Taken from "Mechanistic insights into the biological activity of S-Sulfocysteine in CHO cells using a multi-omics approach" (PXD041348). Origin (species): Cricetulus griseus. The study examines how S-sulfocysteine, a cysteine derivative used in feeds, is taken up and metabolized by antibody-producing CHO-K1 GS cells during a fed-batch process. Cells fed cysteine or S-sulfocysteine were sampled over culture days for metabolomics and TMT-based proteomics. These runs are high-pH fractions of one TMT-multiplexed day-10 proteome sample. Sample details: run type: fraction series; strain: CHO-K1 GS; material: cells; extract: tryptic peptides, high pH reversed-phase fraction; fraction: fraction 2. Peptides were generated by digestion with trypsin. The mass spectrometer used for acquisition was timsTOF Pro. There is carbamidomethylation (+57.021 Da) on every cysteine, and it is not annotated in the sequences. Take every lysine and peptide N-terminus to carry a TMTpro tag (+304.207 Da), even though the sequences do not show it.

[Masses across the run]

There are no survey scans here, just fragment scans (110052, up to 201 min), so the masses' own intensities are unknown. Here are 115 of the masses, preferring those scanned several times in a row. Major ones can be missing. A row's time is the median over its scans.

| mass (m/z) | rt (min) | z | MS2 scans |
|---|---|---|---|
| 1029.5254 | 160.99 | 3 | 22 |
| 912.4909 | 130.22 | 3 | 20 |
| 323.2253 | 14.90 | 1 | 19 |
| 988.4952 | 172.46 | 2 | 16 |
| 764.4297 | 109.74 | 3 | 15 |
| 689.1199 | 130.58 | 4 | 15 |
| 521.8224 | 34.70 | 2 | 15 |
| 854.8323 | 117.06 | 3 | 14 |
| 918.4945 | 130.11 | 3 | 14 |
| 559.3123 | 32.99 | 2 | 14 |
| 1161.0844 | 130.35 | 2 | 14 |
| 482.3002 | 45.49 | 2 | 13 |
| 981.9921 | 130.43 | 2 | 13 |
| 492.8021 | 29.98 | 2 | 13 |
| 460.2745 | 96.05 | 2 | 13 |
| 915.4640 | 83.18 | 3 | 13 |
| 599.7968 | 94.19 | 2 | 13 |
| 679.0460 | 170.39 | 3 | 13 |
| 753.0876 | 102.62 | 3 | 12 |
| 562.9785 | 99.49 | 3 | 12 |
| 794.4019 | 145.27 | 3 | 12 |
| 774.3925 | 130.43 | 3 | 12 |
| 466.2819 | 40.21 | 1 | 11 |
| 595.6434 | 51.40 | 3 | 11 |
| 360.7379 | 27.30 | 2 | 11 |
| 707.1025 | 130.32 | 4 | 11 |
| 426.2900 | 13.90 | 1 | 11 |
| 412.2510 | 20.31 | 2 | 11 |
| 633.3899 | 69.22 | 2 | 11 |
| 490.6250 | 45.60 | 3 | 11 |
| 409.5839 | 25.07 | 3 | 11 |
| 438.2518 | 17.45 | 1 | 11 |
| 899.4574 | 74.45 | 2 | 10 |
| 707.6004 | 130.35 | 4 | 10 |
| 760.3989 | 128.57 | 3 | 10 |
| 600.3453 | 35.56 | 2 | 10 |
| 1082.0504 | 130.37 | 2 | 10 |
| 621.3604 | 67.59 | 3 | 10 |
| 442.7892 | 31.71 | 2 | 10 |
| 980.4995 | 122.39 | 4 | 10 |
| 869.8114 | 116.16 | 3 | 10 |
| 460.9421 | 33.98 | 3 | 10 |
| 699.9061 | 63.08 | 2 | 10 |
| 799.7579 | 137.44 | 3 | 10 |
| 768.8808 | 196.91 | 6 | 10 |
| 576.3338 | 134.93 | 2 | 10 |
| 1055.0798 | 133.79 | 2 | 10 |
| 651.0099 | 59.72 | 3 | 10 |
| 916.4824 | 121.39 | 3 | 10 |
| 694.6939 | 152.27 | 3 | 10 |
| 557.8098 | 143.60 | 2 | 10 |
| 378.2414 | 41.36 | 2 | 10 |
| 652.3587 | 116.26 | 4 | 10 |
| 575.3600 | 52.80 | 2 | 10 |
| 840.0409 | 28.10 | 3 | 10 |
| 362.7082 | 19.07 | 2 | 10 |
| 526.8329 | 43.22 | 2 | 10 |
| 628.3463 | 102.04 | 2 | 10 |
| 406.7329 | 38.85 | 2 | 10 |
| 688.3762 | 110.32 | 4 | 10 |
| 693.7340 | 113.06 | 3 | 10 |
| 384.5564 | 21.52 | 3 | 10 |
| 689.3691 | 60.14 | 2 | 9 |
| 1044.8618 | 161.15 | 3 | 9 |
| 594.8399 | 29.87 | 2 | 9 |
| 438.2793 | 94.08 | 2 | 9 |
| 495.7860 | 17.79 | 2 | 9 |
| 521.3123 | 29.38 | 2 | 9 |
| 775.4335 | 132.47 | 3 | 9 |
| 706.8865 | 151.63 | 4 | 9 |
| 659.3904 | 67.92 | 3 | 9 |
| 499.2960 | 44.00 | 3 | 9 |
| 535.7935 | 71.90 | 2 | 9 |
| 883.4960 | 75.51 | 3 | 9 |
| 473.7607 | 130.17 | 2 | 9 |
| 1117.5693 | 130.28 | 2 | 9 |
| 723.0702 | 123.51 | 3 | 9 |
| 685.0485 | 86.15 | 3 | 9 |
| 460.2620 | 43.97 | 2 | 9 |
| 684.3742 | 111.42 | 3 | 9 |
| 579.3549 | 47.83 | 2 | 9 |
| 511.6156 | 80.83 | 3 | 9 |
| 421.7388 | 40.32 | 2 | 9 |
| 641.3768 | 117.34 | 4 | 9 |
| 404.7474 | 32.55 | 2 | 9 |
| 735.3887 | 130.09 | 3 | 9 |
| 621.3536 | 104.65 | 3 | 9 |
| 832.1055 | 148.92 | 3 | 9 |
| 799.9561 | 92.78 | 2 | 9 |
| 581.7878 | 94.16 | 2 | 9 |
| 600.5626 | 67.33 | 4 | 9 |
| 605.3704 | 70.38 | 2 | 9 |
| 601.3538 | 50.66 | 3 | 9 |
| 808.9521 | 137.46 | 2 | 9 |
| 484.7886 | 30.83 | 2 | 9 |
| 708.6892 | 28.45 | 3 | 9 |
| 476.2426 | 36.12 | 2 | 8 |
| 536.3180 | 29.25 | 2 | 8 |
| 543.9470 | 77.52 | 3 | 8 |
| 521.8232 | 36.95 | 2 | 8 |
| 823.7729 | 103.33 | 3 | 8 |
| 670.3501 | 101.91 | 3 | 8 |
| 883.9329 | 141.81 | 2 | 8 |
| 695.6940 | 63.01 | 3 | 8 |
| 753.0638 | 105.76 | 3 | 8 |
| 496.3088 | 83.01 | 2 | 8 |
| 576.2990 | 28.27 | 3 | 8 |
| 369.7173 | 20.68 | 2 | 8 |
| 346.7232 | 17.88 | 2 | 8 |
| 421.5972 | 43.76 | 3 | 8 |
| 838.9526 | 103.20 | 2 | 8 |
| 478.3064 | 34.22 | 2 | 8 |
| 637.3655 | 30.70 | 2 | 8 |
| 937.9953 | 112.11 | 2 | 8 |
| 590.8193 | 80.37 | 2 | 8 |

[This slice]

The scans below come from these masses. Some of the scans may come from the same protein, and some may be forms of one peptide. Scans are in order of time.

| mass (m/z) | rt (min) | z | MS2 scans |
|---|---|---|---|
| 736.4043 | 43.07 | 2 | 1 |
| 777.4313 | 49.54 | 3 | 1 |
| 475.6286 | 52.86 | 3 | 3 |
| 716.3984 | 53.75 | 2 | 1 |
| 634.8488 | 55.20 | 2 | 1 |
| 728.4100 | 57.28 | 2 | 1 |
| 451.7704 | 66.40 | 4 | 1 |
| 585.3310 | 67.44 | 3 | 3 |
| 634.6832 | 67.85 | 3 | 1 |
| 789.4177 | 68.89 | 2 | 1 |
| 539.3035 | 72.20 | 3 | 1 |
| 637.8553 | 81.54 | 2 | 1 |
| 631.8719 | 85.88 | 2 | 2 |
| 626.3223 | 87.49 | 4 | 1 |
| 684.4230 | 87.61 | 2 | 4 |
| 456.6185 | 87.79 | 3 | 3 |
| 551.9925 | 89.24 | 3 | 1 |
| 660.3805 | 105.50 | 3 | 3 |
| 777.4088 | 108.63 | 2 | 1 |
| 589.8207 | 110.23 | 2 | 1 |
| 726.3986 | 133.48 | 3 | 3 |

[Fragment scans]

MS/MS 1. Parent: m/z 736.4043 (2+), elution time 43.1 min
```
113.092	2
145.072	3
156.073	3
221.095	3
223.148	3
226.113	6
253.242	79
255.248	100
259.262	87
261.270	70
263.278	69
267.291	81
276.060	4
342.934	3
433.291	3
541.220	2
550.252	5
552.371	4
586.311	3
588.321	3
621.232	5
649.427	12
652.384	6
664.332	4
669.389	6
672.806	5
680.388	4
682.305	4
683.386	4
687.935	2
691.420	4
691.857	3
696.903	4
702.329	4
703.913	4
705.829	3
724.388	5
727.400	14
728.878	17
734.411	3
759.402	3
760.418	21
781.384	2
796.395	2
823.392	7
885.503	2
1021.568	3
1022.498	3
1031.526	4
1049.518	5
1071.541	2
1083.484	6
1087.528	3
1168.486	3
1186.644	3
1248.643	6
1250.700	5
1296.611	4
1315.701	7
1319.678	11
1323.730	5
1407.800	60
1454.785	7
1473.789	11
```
What it could be:
- M[Oxidation]ENQPTK: more likely than not
Source protein: ATP-dependent RNA helicase (Ddx10, G3HFP5), if the peptide is right
Annotation: 727.400 precursor-18^2, 649.427 y3, 823.392 b4, 552.371 y2

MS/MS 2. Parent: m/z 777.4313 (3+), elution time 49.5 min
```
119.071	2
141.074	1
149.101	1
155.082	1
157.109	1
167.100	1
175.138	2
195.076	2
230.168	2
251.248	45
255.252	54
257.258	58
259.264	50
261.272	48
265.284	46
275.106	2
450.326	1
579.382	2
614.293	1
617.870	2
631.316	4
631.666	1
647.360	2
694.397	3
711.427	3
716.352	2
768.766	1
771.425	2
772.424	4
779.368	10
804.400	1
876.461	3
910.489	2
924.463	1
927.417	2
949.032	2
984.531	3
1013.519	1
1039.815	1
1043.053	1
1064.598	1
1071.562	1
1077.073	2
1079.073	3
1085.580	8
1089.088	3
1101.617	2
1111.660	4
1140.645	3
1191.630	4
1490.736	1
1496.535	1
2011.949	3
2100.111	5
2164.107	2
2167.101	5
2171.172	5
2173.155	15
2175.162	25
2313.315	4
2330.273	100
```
What it could be:
- EGSKEPGQSQDQK: highly likely
Source protein: Polymerase (RNA) I polypeptide D (LOC113830954, A0A8C2MRN4)
Annotation: 2330.273 precursor, 1191.630 y8, 876.461 b11^2, 694.397 y3, 579.382 y2, 949.032 y12^2, 647.360 b7^2, 771.425 precursor-18^3

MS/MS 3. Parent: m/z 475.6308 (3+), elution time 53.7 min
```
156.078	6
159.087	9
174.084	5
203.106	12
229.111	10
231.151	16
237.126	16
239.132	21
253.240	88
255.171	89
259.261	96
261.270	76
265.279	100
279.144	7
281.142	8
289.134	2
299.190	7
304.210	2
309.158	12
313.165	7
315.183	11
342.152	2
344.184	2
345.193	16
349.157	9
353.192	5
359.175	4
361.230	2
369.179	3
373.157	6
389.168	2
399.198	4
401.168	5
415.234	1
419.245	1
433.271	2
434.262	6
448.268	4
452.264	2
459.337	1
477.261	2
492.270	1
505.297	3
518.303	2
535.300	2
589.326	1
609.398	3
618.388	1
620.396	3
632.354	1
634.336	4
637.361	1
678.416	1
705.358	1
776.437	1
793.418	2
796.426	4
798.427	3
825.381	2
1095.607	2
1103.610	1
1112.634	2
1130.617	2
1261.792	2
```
What it could be: unknown

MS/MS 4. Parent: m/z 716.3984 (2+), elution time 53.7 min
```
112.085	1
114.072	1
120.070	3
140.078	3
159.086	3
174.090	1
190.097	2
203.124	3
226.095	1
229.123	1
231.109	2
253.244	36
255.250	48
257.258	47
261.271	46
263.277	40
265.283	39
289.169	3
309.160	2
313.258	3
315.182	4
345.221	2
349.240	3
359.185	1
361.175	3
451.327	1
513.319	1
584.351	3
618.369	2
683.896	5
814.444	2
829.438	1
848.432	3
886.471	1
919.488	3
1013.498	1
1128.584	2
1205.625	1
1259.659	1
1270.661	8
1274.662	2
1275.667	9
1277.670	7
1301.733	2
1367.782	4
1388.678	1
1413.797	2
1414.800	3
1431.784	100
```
What it could be:
- NQATEAIQPR: highly likely
Source protein: ATP-dependent RNA helicase (Ddx10, G3HFP5)
Annotation: 1431.784 precursor, 584.351 y5, 919.488 b6, 848.432 b5, 814.444 y7, 513.319 y4

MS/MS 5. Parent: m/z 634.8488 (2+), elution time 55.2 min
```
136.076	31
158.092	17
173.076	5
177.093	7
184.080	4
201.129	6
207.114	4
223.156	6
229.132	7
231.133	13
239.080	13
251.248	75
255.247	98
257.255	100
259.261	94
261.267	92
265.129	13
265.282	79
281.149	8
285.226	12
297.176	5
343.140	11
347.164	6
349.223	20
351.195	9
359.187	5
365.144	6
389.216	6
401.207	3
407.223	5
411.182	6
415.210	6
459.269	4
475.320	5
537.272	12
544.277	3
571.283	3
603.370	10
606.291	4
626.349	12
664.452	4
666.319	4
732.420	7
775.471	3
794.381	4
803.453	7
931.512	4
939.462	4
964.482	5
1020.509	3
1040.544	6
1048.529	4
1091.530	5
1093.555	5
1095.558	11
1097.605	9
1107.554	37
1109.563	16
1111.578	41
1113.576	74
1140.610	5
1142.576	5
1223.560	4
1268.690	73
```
What it could be:
- GLQEAQYR: highly likely
Source protein: ATP-dependent RNA helicase (Ddx10, G3HFP5)
Annotation: 1268.690 precursor, 136.076 imm(Y), 158.092 y1-17, 537.272 y4, 603.370 b3, 732.420 b4, 803.453 b5, 475.320 b2, 794.381 y6, 931.512 b6, 666.319 y5

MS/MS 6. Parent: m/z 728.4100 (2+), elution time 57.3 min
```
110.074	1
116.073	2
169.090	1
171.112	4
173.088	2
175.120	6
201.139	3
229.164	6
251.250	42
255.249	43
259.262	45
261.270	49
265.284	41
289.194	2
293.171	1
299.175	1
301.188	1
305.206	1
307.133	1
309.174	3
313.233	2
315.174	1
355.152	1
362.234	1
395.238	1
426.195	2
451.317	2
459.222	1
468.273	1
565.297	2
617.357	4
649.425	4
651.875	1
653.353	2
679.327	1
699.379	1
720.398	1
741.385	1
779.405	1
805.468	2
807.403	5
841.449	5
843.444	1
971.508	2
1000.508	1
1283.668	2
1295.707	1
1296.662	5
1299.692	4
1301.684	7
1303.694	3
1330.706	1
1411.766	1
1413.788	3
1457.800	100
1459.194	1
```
What it could be:
- MENQPTK: highly likely
Source protein: ATP-dependent RNA helicase (Ddx10, G3HFP5)
Annotation: 807.403 b4, 649.425 y3, 565.297 b2, 451.317 y1, 679.327 b3, 779.405 a4

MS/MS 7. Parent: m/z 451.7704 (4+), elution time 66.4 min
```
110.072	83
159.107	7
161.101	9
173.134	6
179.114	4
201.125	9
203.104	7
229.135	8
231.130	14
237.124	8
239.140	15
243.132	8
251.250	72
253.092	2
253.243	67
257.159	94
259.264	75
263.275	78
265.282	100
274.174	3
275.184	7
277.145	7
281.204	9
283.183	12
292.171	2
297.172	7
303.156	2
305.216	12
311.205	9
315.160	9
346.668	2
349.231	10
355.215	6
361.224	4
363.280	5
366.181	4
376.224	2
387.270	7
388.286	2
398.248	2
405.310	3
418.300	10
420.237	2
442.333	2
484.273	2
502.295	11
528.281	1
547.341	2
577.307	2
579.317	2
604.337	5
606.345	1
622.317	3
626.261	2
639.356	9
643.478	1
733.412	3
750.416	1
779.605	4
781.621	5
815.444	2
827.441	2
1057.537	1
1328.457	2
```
What it could be:
- IEGEKHDIVR: almost certain
Source protein: Beta-catenin-like protein 1 (Ctnnbl1, G3GXY1)
Annotation: 257.159 y2-17, 110.072 imm(H), 305.216 whole tag, 502.295 y4, 418.300 b1, 639.356 y5, 387.270 y3, 733.412 b4, 547.341 b2

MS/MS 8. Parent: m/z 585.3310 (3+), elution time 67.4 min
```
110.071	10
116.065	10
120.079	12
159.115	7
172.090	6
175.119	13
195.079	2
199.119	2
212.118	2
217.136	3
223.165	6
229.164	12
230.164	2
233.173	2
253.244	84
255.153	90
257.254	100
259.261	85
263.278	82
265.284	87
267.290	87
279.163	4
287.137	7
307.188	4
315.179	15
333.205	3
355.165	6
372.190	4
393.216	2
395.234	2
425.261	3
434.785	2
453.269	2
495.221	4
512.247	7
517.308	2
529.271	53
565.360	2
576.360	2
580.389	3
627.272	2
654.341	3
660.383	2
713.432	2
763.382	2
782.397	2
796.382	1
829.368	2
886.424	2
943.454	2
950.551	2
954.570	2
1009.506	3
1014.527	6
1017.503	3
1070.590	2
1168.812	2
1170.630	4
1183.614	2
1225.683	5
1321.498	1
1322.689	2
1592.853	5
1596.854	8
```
What it could be:
- KMLEDPQER: highly likely
Source protein: Probable ATP-dependent RNA helicase DDX23 (Ddx23, G3I6K0)
Annotation: 529.271 y4, 175.119 y1, 512.247 y4-17, 287.137 y2-17, 886.424 y7, 434.785 b2^2, 627.272 y5-17

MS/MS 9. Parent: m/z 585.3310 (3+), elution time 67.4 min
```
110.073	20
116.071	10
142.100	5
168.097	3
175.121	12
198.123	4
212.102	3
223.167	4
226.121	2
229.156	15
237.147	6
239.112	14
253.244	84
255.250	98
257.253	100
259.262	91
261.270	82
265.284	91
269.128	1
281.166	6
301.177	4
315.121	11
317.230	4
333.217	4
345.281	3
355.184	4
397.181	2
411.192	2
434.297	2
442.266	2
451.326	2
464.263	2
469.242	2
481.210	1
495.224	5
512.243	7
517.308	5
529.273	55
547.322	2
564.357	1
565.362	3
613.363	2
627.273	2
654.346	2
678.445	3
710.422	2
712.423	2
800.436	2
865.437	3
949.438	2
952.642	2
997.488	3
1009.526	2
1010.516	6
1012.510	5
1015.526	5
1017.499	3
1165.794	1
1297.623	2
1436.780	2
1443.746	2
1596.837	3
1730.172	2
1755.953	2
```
What it could be:
- KMLEDPQER: more likely than not
Source protein: Probable ATP-dependent RNA helicase DDX23 (Ddx23, G3I6K0), if the peptide is right
Annotation: 529.273 y4, 175.121 y1, 512.243 y4-17, 627.273 y5-17, 613.363 b5^2, 547.322 b4-17^2

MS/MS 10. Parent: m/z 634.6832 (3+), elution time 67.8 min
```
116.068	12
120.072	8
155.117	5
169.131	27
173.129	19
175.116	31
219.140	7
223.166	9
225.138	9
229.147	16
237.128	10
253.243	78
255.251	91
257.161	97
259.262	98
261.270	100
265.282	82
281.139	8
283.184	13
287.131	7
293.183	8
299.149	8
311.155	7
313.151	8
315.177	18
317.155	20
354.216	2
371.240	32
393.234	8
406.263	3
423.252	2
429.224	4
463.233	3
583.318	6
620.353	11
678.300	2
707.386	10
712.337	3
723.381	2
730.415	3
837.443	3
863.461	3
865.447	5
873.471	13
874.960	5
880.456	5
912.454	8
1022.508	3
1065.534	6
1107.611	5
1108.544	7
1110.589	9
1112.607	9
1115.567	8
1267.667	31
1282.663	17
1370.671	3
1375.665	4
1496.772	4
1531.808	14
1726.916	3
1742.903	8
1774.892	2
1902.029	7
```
What it could be:
- TVDSLGQGTRPDPVR: highly likely
Source protein: ATP-dependent RNA helicase (Ddx10, G3HFP5)
Annotation: 257.161 y2-17, 371.240 y3, 175.116 y1, 315.177 int(GTR), 1282.663 y12, 1531.808 b12, 620.353 b3, 707.386 b4, 287.131 int(QGT), 1902.029 precursor, 583.318 y5, 1065.534 y10-17, 880.456 y8-17, 1496.772 y14, 406.263 b1, 354.216 y3-17

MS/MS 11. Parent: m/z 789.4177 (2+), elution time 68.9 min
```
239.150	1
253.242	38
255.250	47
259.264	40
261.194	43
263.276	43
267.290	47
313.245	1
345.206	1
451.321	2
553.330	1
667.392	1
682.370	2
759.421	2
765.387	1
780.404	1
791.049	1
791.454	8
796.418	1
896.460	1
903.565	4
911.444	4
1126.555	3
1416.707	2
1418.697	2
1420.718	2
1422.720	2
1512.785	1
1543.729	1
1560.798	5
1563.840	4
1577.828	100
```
What it could be:
- FTENDSEK: highly likely
Source protein: Beta-catenin-like protein 1 (Ctnnbl1, G3GXY1)
Annotation: 1577.828 precursor, 911.444 b5, 1126.555 y7, 682.370 b3, 451.321 y1, 667.392 y3, 796.418 b4, 896.460 y5, 553.330 b2, 765.387 y4-17, 780.404 precursor-18^2

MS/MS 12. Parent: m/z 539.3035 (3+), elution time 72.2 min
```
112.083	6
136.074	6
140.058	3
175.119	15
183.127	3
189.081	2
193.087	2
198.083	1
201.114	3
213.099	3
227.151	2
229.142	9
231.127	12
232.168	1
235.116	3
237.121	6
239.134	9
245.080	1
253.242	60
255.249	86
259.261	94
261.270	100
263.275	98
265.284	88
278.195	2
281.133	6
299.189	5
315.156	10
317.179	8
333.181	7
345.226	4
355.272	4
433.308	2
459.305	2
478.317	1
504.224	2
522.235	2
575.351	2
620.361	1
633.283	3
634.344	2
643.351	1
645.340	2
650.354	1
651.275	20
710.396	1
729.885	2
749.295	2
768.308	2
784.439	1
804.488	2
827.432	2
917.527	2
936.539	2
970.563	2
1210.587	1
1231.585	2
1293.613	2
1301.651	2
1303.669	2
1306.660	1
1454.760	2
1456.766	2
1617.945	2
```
What it could be:
- KLDEMTDR: highly likely
Source protein: Probable ATP-dependent RNA helicase DDX23 (Ddx23, G3I6K0)
Annotation: 651.275 y5, 175.119 y1, 504.224 y4-18, 522.235 y4

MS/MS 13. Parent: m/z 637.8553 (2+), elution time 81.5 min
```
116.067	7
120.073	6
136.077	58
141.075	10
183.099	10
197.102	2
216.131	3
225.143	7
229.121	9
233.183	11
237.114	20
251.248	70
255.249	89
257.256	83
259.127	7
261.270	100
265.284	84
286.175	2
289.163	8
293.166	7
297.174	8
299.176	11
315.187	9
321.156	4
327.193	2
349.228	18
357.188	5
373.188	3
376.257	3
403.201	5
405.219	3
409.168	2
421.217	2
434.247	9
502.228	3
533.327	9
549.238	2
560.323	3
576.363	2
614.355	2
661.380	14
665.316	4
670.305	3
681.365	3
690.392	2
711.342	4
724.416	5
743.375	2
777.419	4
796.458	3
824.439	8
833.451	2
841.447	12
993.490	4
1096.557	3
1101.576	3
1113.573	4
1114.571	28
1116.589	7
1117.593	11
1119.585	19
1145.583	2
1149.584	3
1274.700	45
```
What it could be:
- EVQYLYR: highly likely
Source protein: ATP-dependent RNA helicase (Ddx10, G3HFP5)
Annotation: 136.077 imm(Y), 1274.700 precursor, 661.380 b3, 841.447 y6, 434.247 y3-17, 533.327 b2, 824.439 b4, 321.156 y2-17, 796.458 a4

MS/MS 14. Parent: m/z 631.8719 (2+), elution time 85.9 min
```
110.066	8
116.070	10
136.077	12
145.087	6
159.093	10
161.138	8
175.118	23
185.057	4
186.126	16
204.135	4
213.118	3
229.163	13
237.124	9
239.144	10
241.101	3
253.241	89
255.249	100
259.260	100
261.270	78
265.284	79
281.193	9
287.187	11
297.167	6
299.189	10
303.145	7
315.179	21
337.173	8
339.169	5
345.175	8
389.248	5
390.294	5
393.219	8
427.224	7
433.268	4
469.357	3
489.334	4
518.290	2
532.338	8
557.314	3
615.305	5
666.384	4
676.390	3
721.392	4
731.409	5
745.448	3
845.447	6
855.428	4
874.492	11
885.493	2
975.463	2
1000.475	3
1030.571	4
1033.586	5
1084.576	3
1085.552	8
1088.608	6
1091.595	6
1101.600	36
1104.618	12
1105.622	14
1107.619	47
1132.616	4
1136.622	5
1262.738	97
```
What it could be:
- INVNEITR: highly likely
Source protein: ATP-dependent RNA helicase (Ddx10, G3HFP5)
Annotation: 1262.738 precursor, 175.118 y1, 874.492 b5, 532.338 b2, 845.447 y7, 615.305 y5-17, 389.248 y3, 745.448 b4, 518.290 y4

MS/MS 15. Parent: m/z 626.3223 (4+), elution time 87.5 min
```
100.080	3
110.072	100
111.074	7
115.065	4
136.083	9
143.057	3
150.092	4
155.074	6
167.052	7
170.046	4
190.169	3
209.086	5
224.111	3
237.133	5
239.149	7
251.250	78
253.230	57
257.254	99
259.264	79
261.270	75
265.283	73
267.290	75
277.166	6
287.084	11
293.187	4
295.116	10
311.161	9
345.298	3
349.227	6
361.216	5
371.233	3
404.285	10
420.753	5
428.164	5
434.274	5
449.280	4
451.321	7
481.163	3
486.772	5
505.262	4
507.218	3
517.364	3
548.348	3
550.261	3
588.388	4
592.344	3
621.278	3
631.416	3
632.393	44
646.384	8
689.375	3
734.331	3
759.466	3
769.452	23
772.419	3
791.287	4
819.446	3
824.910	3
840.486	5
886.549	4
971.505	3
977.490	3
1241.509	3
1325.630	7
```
What it could be:
- VLDHAMIGPEGTDNCHK: almost certain
Source protein: Beta-catenin-like protein 1 (Ctnnbl1, G3GXY1)
Annotation: 110.072 imm(H), 632.393 b3, 769.452 b4, 404.285 b1, 451.321 y1, 111.074 imm(H) M+1, 420.753 b5^2, 840.486 b5, 588.388 y2, 517.364 b2, 977.490 y5

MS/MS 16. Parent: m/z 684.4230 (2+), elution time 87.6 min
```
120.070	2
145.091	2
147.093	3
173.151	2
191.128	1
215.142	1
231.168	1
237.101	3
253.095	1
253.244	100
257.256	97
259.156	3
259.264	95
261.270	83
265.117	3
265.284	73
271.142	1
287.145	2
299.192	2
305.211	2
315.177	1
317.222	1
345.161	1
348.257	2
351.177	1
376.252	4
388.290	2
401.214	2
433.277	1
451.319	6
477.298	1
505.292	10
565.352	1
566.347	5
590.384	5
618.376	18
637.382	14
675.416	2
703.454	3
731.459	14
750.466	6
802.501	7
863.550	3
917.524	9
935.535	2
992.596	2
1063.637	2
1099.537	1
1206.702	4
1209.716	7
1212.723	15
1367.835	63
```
What it could be:
- AEIIADK: almost certain
Source protein: Heterogeneous nuclear ribonucleoprotein A0 (A0A8C2LJU2)
Annotation: 1367.835 precursor, 618.376 b3, 731.459 b4, 637.382 y3, 505.292 b2, 917.524 b6, 802.501 b5, 750.466 y4, 451.319 y1, 566.347 y2, 590.384 a3, 376.252 b1, 863.550 y5, 992.596 y6, 348.257 a1, 305.211 whole tag, 675.416 precursor-18^2, 477.298 a2

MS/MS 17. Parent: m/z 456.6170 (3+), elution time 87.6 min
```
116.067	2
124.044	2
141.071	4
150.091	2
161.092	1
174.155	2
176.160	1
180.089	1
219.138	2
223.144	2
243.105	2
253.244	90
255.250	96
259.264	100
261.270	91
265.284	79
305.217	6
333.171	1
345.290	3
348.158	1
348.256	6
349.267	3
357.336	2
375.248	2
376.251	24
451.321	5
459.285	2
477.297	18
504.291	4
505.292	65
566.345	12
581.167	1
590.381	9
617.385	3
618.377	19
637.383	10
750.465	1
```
The same neutral mass as scan 16, at another charge and at about the same time. The peaks in common include scan 16's b1, b2, b3, y1, y2, y3 and y4.
What it could be:
- AEIIADK: almost certain
Source protein: Heterogeneous nuclear ribonucleoprotein A0 (A0A8C2LJU2)
Annotation: 505.292 b2, 376.251 b1, 618.377 b3, 477.297 a2, 566.345 y2, 637.383 y3, 590.381 a3, 348.256 a1, 451.321 y1, 750.465 y4

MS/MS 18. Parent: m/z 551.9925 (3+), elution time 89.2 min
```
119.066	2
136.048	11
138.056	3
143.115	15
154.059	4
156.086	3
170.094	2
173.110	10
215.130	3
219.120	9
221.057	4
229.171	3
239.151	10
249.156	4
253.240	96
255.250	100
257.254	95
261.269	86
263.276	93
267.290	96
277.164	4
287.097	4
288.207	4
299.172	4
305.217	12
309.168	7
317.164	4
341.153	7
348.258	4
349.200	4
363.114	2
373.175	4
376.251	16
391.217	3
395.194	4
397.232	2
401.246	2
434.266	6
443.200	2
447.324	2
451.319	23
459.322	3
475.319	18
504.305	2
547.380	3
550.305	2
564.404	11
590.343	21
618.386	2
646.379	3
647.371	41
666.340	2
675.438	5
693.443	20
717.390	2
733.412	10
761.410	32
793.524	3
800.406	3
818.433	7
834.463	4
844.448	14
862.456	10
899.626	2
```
What it could be:
- AVDGNTVELK: almost certain
Source protein: Heterogeneous nuclear ribonucleoprotein A0 (A0A8C2LJU2)
Annotation: 647.371 b4, 761.410 b5, 451.319 y1, 590.343 b3, 693.443 y3, 475.319 b2, 376.251 b1, 844.448 b6-18, 564.404 y2, 733.412 a5, 862.456 b6, 675.438 y3-18, 287.097 int(DGN), 348.258 a1, 834.463 a6, 547.380 y2-17, 447.324 a2, 504.305 y6^2

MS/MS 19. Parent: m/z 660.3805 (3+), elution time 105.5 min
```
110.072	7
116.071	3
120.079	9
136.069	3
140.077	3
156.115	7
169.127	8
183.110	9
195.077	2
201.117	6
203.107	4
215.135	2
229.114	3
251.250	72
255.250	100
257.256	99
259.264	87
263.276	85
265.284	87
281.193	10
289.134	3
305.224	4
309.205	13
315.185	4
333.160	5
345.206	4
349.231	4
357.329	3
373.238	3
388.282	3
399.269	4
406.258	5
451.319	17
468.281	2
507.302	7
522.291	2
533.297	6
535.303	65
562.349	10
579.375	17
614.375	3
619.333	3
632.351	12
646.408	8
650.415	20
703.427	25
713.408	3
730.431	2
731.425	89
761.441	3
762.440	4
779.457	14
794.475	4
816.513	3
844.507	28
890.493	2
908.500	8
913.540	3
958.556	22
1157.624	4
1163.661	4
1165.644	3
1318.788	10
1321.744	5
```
What it could be:
- TEPVLNIEEAQK: almost certain
Source protein: ATP-dependent RNA helicase (Ddx10, G3HFP5)
Annotation: 731.425 b4, 535.303 b2, 844.507 b5, 703.427 a4, 958.556 b6, 650.415 y3, 451.319 y1, 579.375 y2, 779.457 y4, 632.351 b3, 562.349 y2-17, 908.500 y5, 406.258 b1, 816.513 a5, 713.408 b4-18, 761.441 y4-18, 890.493 y5-18

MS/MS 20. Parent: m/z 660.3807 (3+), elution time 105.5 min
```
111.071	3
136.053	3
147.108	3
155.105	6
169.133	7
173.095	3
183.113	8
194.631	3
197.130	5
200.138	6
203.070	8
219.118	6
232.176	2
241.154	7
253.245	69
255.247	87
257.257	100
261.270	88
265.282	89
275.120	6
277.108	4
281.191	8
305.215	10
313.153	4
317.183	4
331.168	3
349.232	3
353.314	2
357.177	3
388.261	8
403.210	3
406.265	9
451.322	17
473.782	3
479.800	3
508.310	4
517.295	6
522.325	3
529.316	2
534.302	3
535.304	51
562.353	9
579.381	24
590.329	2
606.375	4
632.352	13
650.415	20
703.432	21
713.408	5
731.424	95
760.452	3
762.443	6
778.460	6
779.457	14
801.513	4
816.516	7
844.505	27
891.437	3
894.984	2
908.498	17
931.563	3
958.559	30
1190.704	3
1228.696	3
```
Same precursor as scan 19 and at about the same time. Shared peaks include that scan's b4, b5, b6, y1, y2, y3, y4 and y5.
What it could be:
- TEPVLNIEEAQK: almost certain
Source protein: ATP-dependent RNA helicase (Ddx10, G3HFP5)
Annotation: 731.424 b4, 535.304 b2, 958.559 b6, 844.505 b5, 579.381 y2, 703.432 a4, 650.415 y3, 451.322 y1, 908.498 y5, 779.457 y4, 632.352 b3, 305.215 whole tag, 406.265 b1, 562.353 y2-17, 816.516 a5, 517.295 b2-18, 762.443 y4-17, 713.408 b4-18, 357.177 int(NIE)

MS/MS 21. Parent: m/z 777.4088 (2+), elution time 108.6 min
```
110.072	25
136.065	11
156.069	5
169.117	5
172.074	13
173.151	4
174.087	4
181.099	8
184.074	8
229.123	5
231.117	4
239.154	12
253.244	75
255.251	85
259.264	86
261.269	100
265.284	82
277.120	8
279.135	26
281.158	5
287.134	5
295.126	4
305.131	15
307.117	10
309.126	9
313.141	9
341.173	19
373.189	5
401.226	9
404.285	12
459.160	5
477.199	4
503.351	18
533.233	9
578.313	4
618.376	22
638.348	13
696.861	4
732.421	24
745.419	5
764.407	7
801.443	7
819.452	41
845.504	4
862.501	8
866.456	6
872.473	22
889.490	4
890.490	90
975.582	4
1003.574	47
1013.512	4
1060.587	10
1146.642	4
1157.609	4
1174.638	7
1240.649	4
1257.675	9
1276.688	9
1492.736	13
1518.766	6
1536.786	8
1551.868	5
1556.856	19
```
What it could be:
- VVDNSALGNTPY: almost certain
Source protein: Large ribosomal subunit protein uL14m (Mrpl14, G3HC89)
Annotation: 890.490 b6, 1003.574 b7, 819.452 b5, 279.135 y2, 732.421 b4, 618.376 b3, 872.473 b6-18, 503.351 b2, 404.285 b1, 1060.587 b8, 1257.675 b10-18, 533.233 y5-18, 862.501 a6, 801.443 b5-18, 1174.638 b9, 1146.642 a9, 477.199 y4-17, 975.582 a7, 1157.609 b9-17

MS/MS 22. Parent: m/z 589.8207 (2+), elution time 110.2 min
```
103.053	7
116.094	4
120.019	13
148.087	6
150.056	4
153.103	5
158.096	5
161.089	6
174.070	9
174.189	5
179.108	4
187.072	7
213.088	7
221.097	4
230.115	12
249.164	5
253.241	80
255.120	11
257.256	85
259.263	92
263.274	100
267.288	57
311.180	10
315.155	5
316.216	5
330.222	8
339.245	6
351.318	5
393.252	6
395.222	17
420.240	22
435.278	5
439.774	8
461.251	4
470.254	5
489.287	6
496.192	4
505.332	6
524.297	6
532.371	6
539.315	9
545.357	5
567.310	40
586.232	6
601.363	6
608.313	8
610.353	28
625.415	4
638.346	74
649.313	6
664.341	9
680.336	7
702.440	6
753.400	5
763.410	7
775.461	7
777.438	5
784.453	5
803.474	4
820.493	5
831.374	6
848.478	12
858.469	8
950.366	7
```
What it could be:
- DFAPLTPN: highly likely
Source protein: Protein VAC14 homolog (I79_007409, G3HAF8)
Annotation: 638.346 b3, 567.310 b2, 610.353 a3, 420.240 b1, 848.478 b5, 230.115 y2, 539.315 a2, 213.088 y2-17, 820.493 a5

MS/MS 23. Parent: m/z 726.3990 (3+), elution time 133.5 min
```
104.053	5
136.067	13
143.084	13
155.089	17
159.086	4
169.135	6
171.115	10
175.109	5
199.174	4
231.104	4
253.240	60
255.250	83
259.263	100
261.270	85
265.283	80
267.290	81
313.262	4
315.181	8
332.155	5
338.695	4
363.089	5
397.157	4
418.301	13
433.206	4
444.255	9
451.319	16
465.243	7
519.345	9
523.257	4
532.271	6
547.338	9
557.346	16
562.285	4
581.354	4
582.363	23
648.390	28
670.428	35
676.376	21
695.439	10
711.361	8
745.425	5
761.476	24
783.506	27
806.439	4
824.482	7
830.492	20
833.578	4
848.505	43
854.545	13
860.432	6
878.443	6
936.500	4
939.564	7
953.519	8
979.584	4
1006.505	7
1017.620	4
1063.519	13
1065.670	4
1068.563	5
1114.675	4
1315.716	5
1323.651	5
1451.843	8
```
What it could be:
- IEESDQGPYAIILAPTR: almost certain
Source protein: Probable ATP-dependent RNA helicase DDX23 (Ddx23, G3I6K0)
Annotation: 670.428 y6, 648.390 a3, 783.506 y7, 676.376 b3, 557.346 y5, 854.545 y8, 418.301 b1, 1063.519 b7, 444.255 y4, 547.338 b2, 519.345 a2, 1006.505 b6, 878.443 b5, 860.432 b5-18, 1323.651 b9, 1114.675 y10, 1017.620 y9

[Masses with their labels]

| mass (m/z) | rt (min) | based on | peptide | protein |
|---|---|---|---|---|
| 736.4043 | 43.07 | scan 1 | M[Oxidation]ENQPTK (uncertain) | Ddx10, if the peptide is right |
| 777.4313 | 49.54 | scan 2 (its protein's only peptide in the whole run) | EGSKEPGQSQDQK | Polymerase (RNA) I polypeptide D (A0A8C2MRN4) (rests on one peptide) |
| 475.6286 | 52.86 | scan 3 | unknown | - |
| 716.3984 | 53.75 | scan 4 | NQATEAIQPR | Ddx10 |
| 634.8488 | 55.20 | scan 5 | GLQEAQYR | Ddx10 |
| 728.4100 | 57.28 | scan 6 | MENQPTK | Ddx10 |
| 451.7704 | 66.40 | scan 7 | IEGEKHDIVR | Ctnnbl1 |
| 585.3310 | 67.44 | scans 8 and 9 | KMLEDPQER | Ddx23 |
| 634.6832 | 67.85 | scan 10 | TVDSLGQGTRPDPVR | Ddx10 |
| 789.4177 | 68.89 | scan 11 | FTENDSEK | Ctnnbl1 |
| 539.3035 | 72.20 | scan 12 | KLDEMTDR | Ddx23 |
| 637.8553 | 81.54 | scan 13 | EVQYLYR | Ddx10 |
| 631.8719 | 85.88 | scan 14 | INVNEITR | Ddx10 |
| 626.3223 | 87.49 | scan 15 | VLDHAMIGPEGTDNCHK | Ctnnbl1 |
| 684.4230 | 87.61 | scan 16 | AEIIADK | Heterogeneous nuclear ribonucleoprotein A0 (A0A8C2LJU2) |
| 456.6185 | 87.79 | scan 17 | AEIIADK | Heterogeneous nuclear ribonucleoprotein A0 (A0A8C2LJU2) |
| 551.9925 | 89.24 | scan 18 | AVDGNTVELK | Heterogeneous nuclear ribonucleoprotein A0 (A0A8C2LJU2) |
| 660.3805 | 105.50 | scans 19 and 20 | TEPVLNIEEAQK | Ddx10 |
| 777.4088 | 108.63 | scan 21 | VVDNSALGNTPY | Mrpl14 |
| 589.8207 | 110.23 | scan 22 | DFAPLTPN | Protein VAC14 homolog (G3HAF8) |
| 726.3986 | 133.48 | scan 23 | IEESDQGPYAIILAPTR | Ddx23 |

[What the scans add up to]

- Scans 4, 5, 6, 10, 13, 14, 19 and 20: 7 peptides of ATP-dependent RNA helicase (Ddx10, G3HFP5). These scans cover residues 4-18, 63-70, 83-90, 325-331, 517-523, 528-537 and 603-614 of its 877 residues. Scan 1 may belong here too.
- Scans 7, 11 and 15: 3 peptides of Beta-catenin-like protein 1 (Ctnnbl1, G3GXY1). These scans cover residues 356-372, 430-437 and 459-468 of its 563 residues.
- Scans 8, 12 and 23: 3 peptides of Probable ATP-dependent RNA helicase DDX23 (Ddx23, G3I6K0). These scans cover residues 203-211, 360-367 and 461-477 of its 819 residues. Scan 9 may belong here too.
- Scans 16, 17 and 18: 2 peptides of Heterogeneous nuclear ribonucleoprotein A0 (A0A8C2LJU2). These scans cover residues 71-80 and 127-133 of its 304 residues.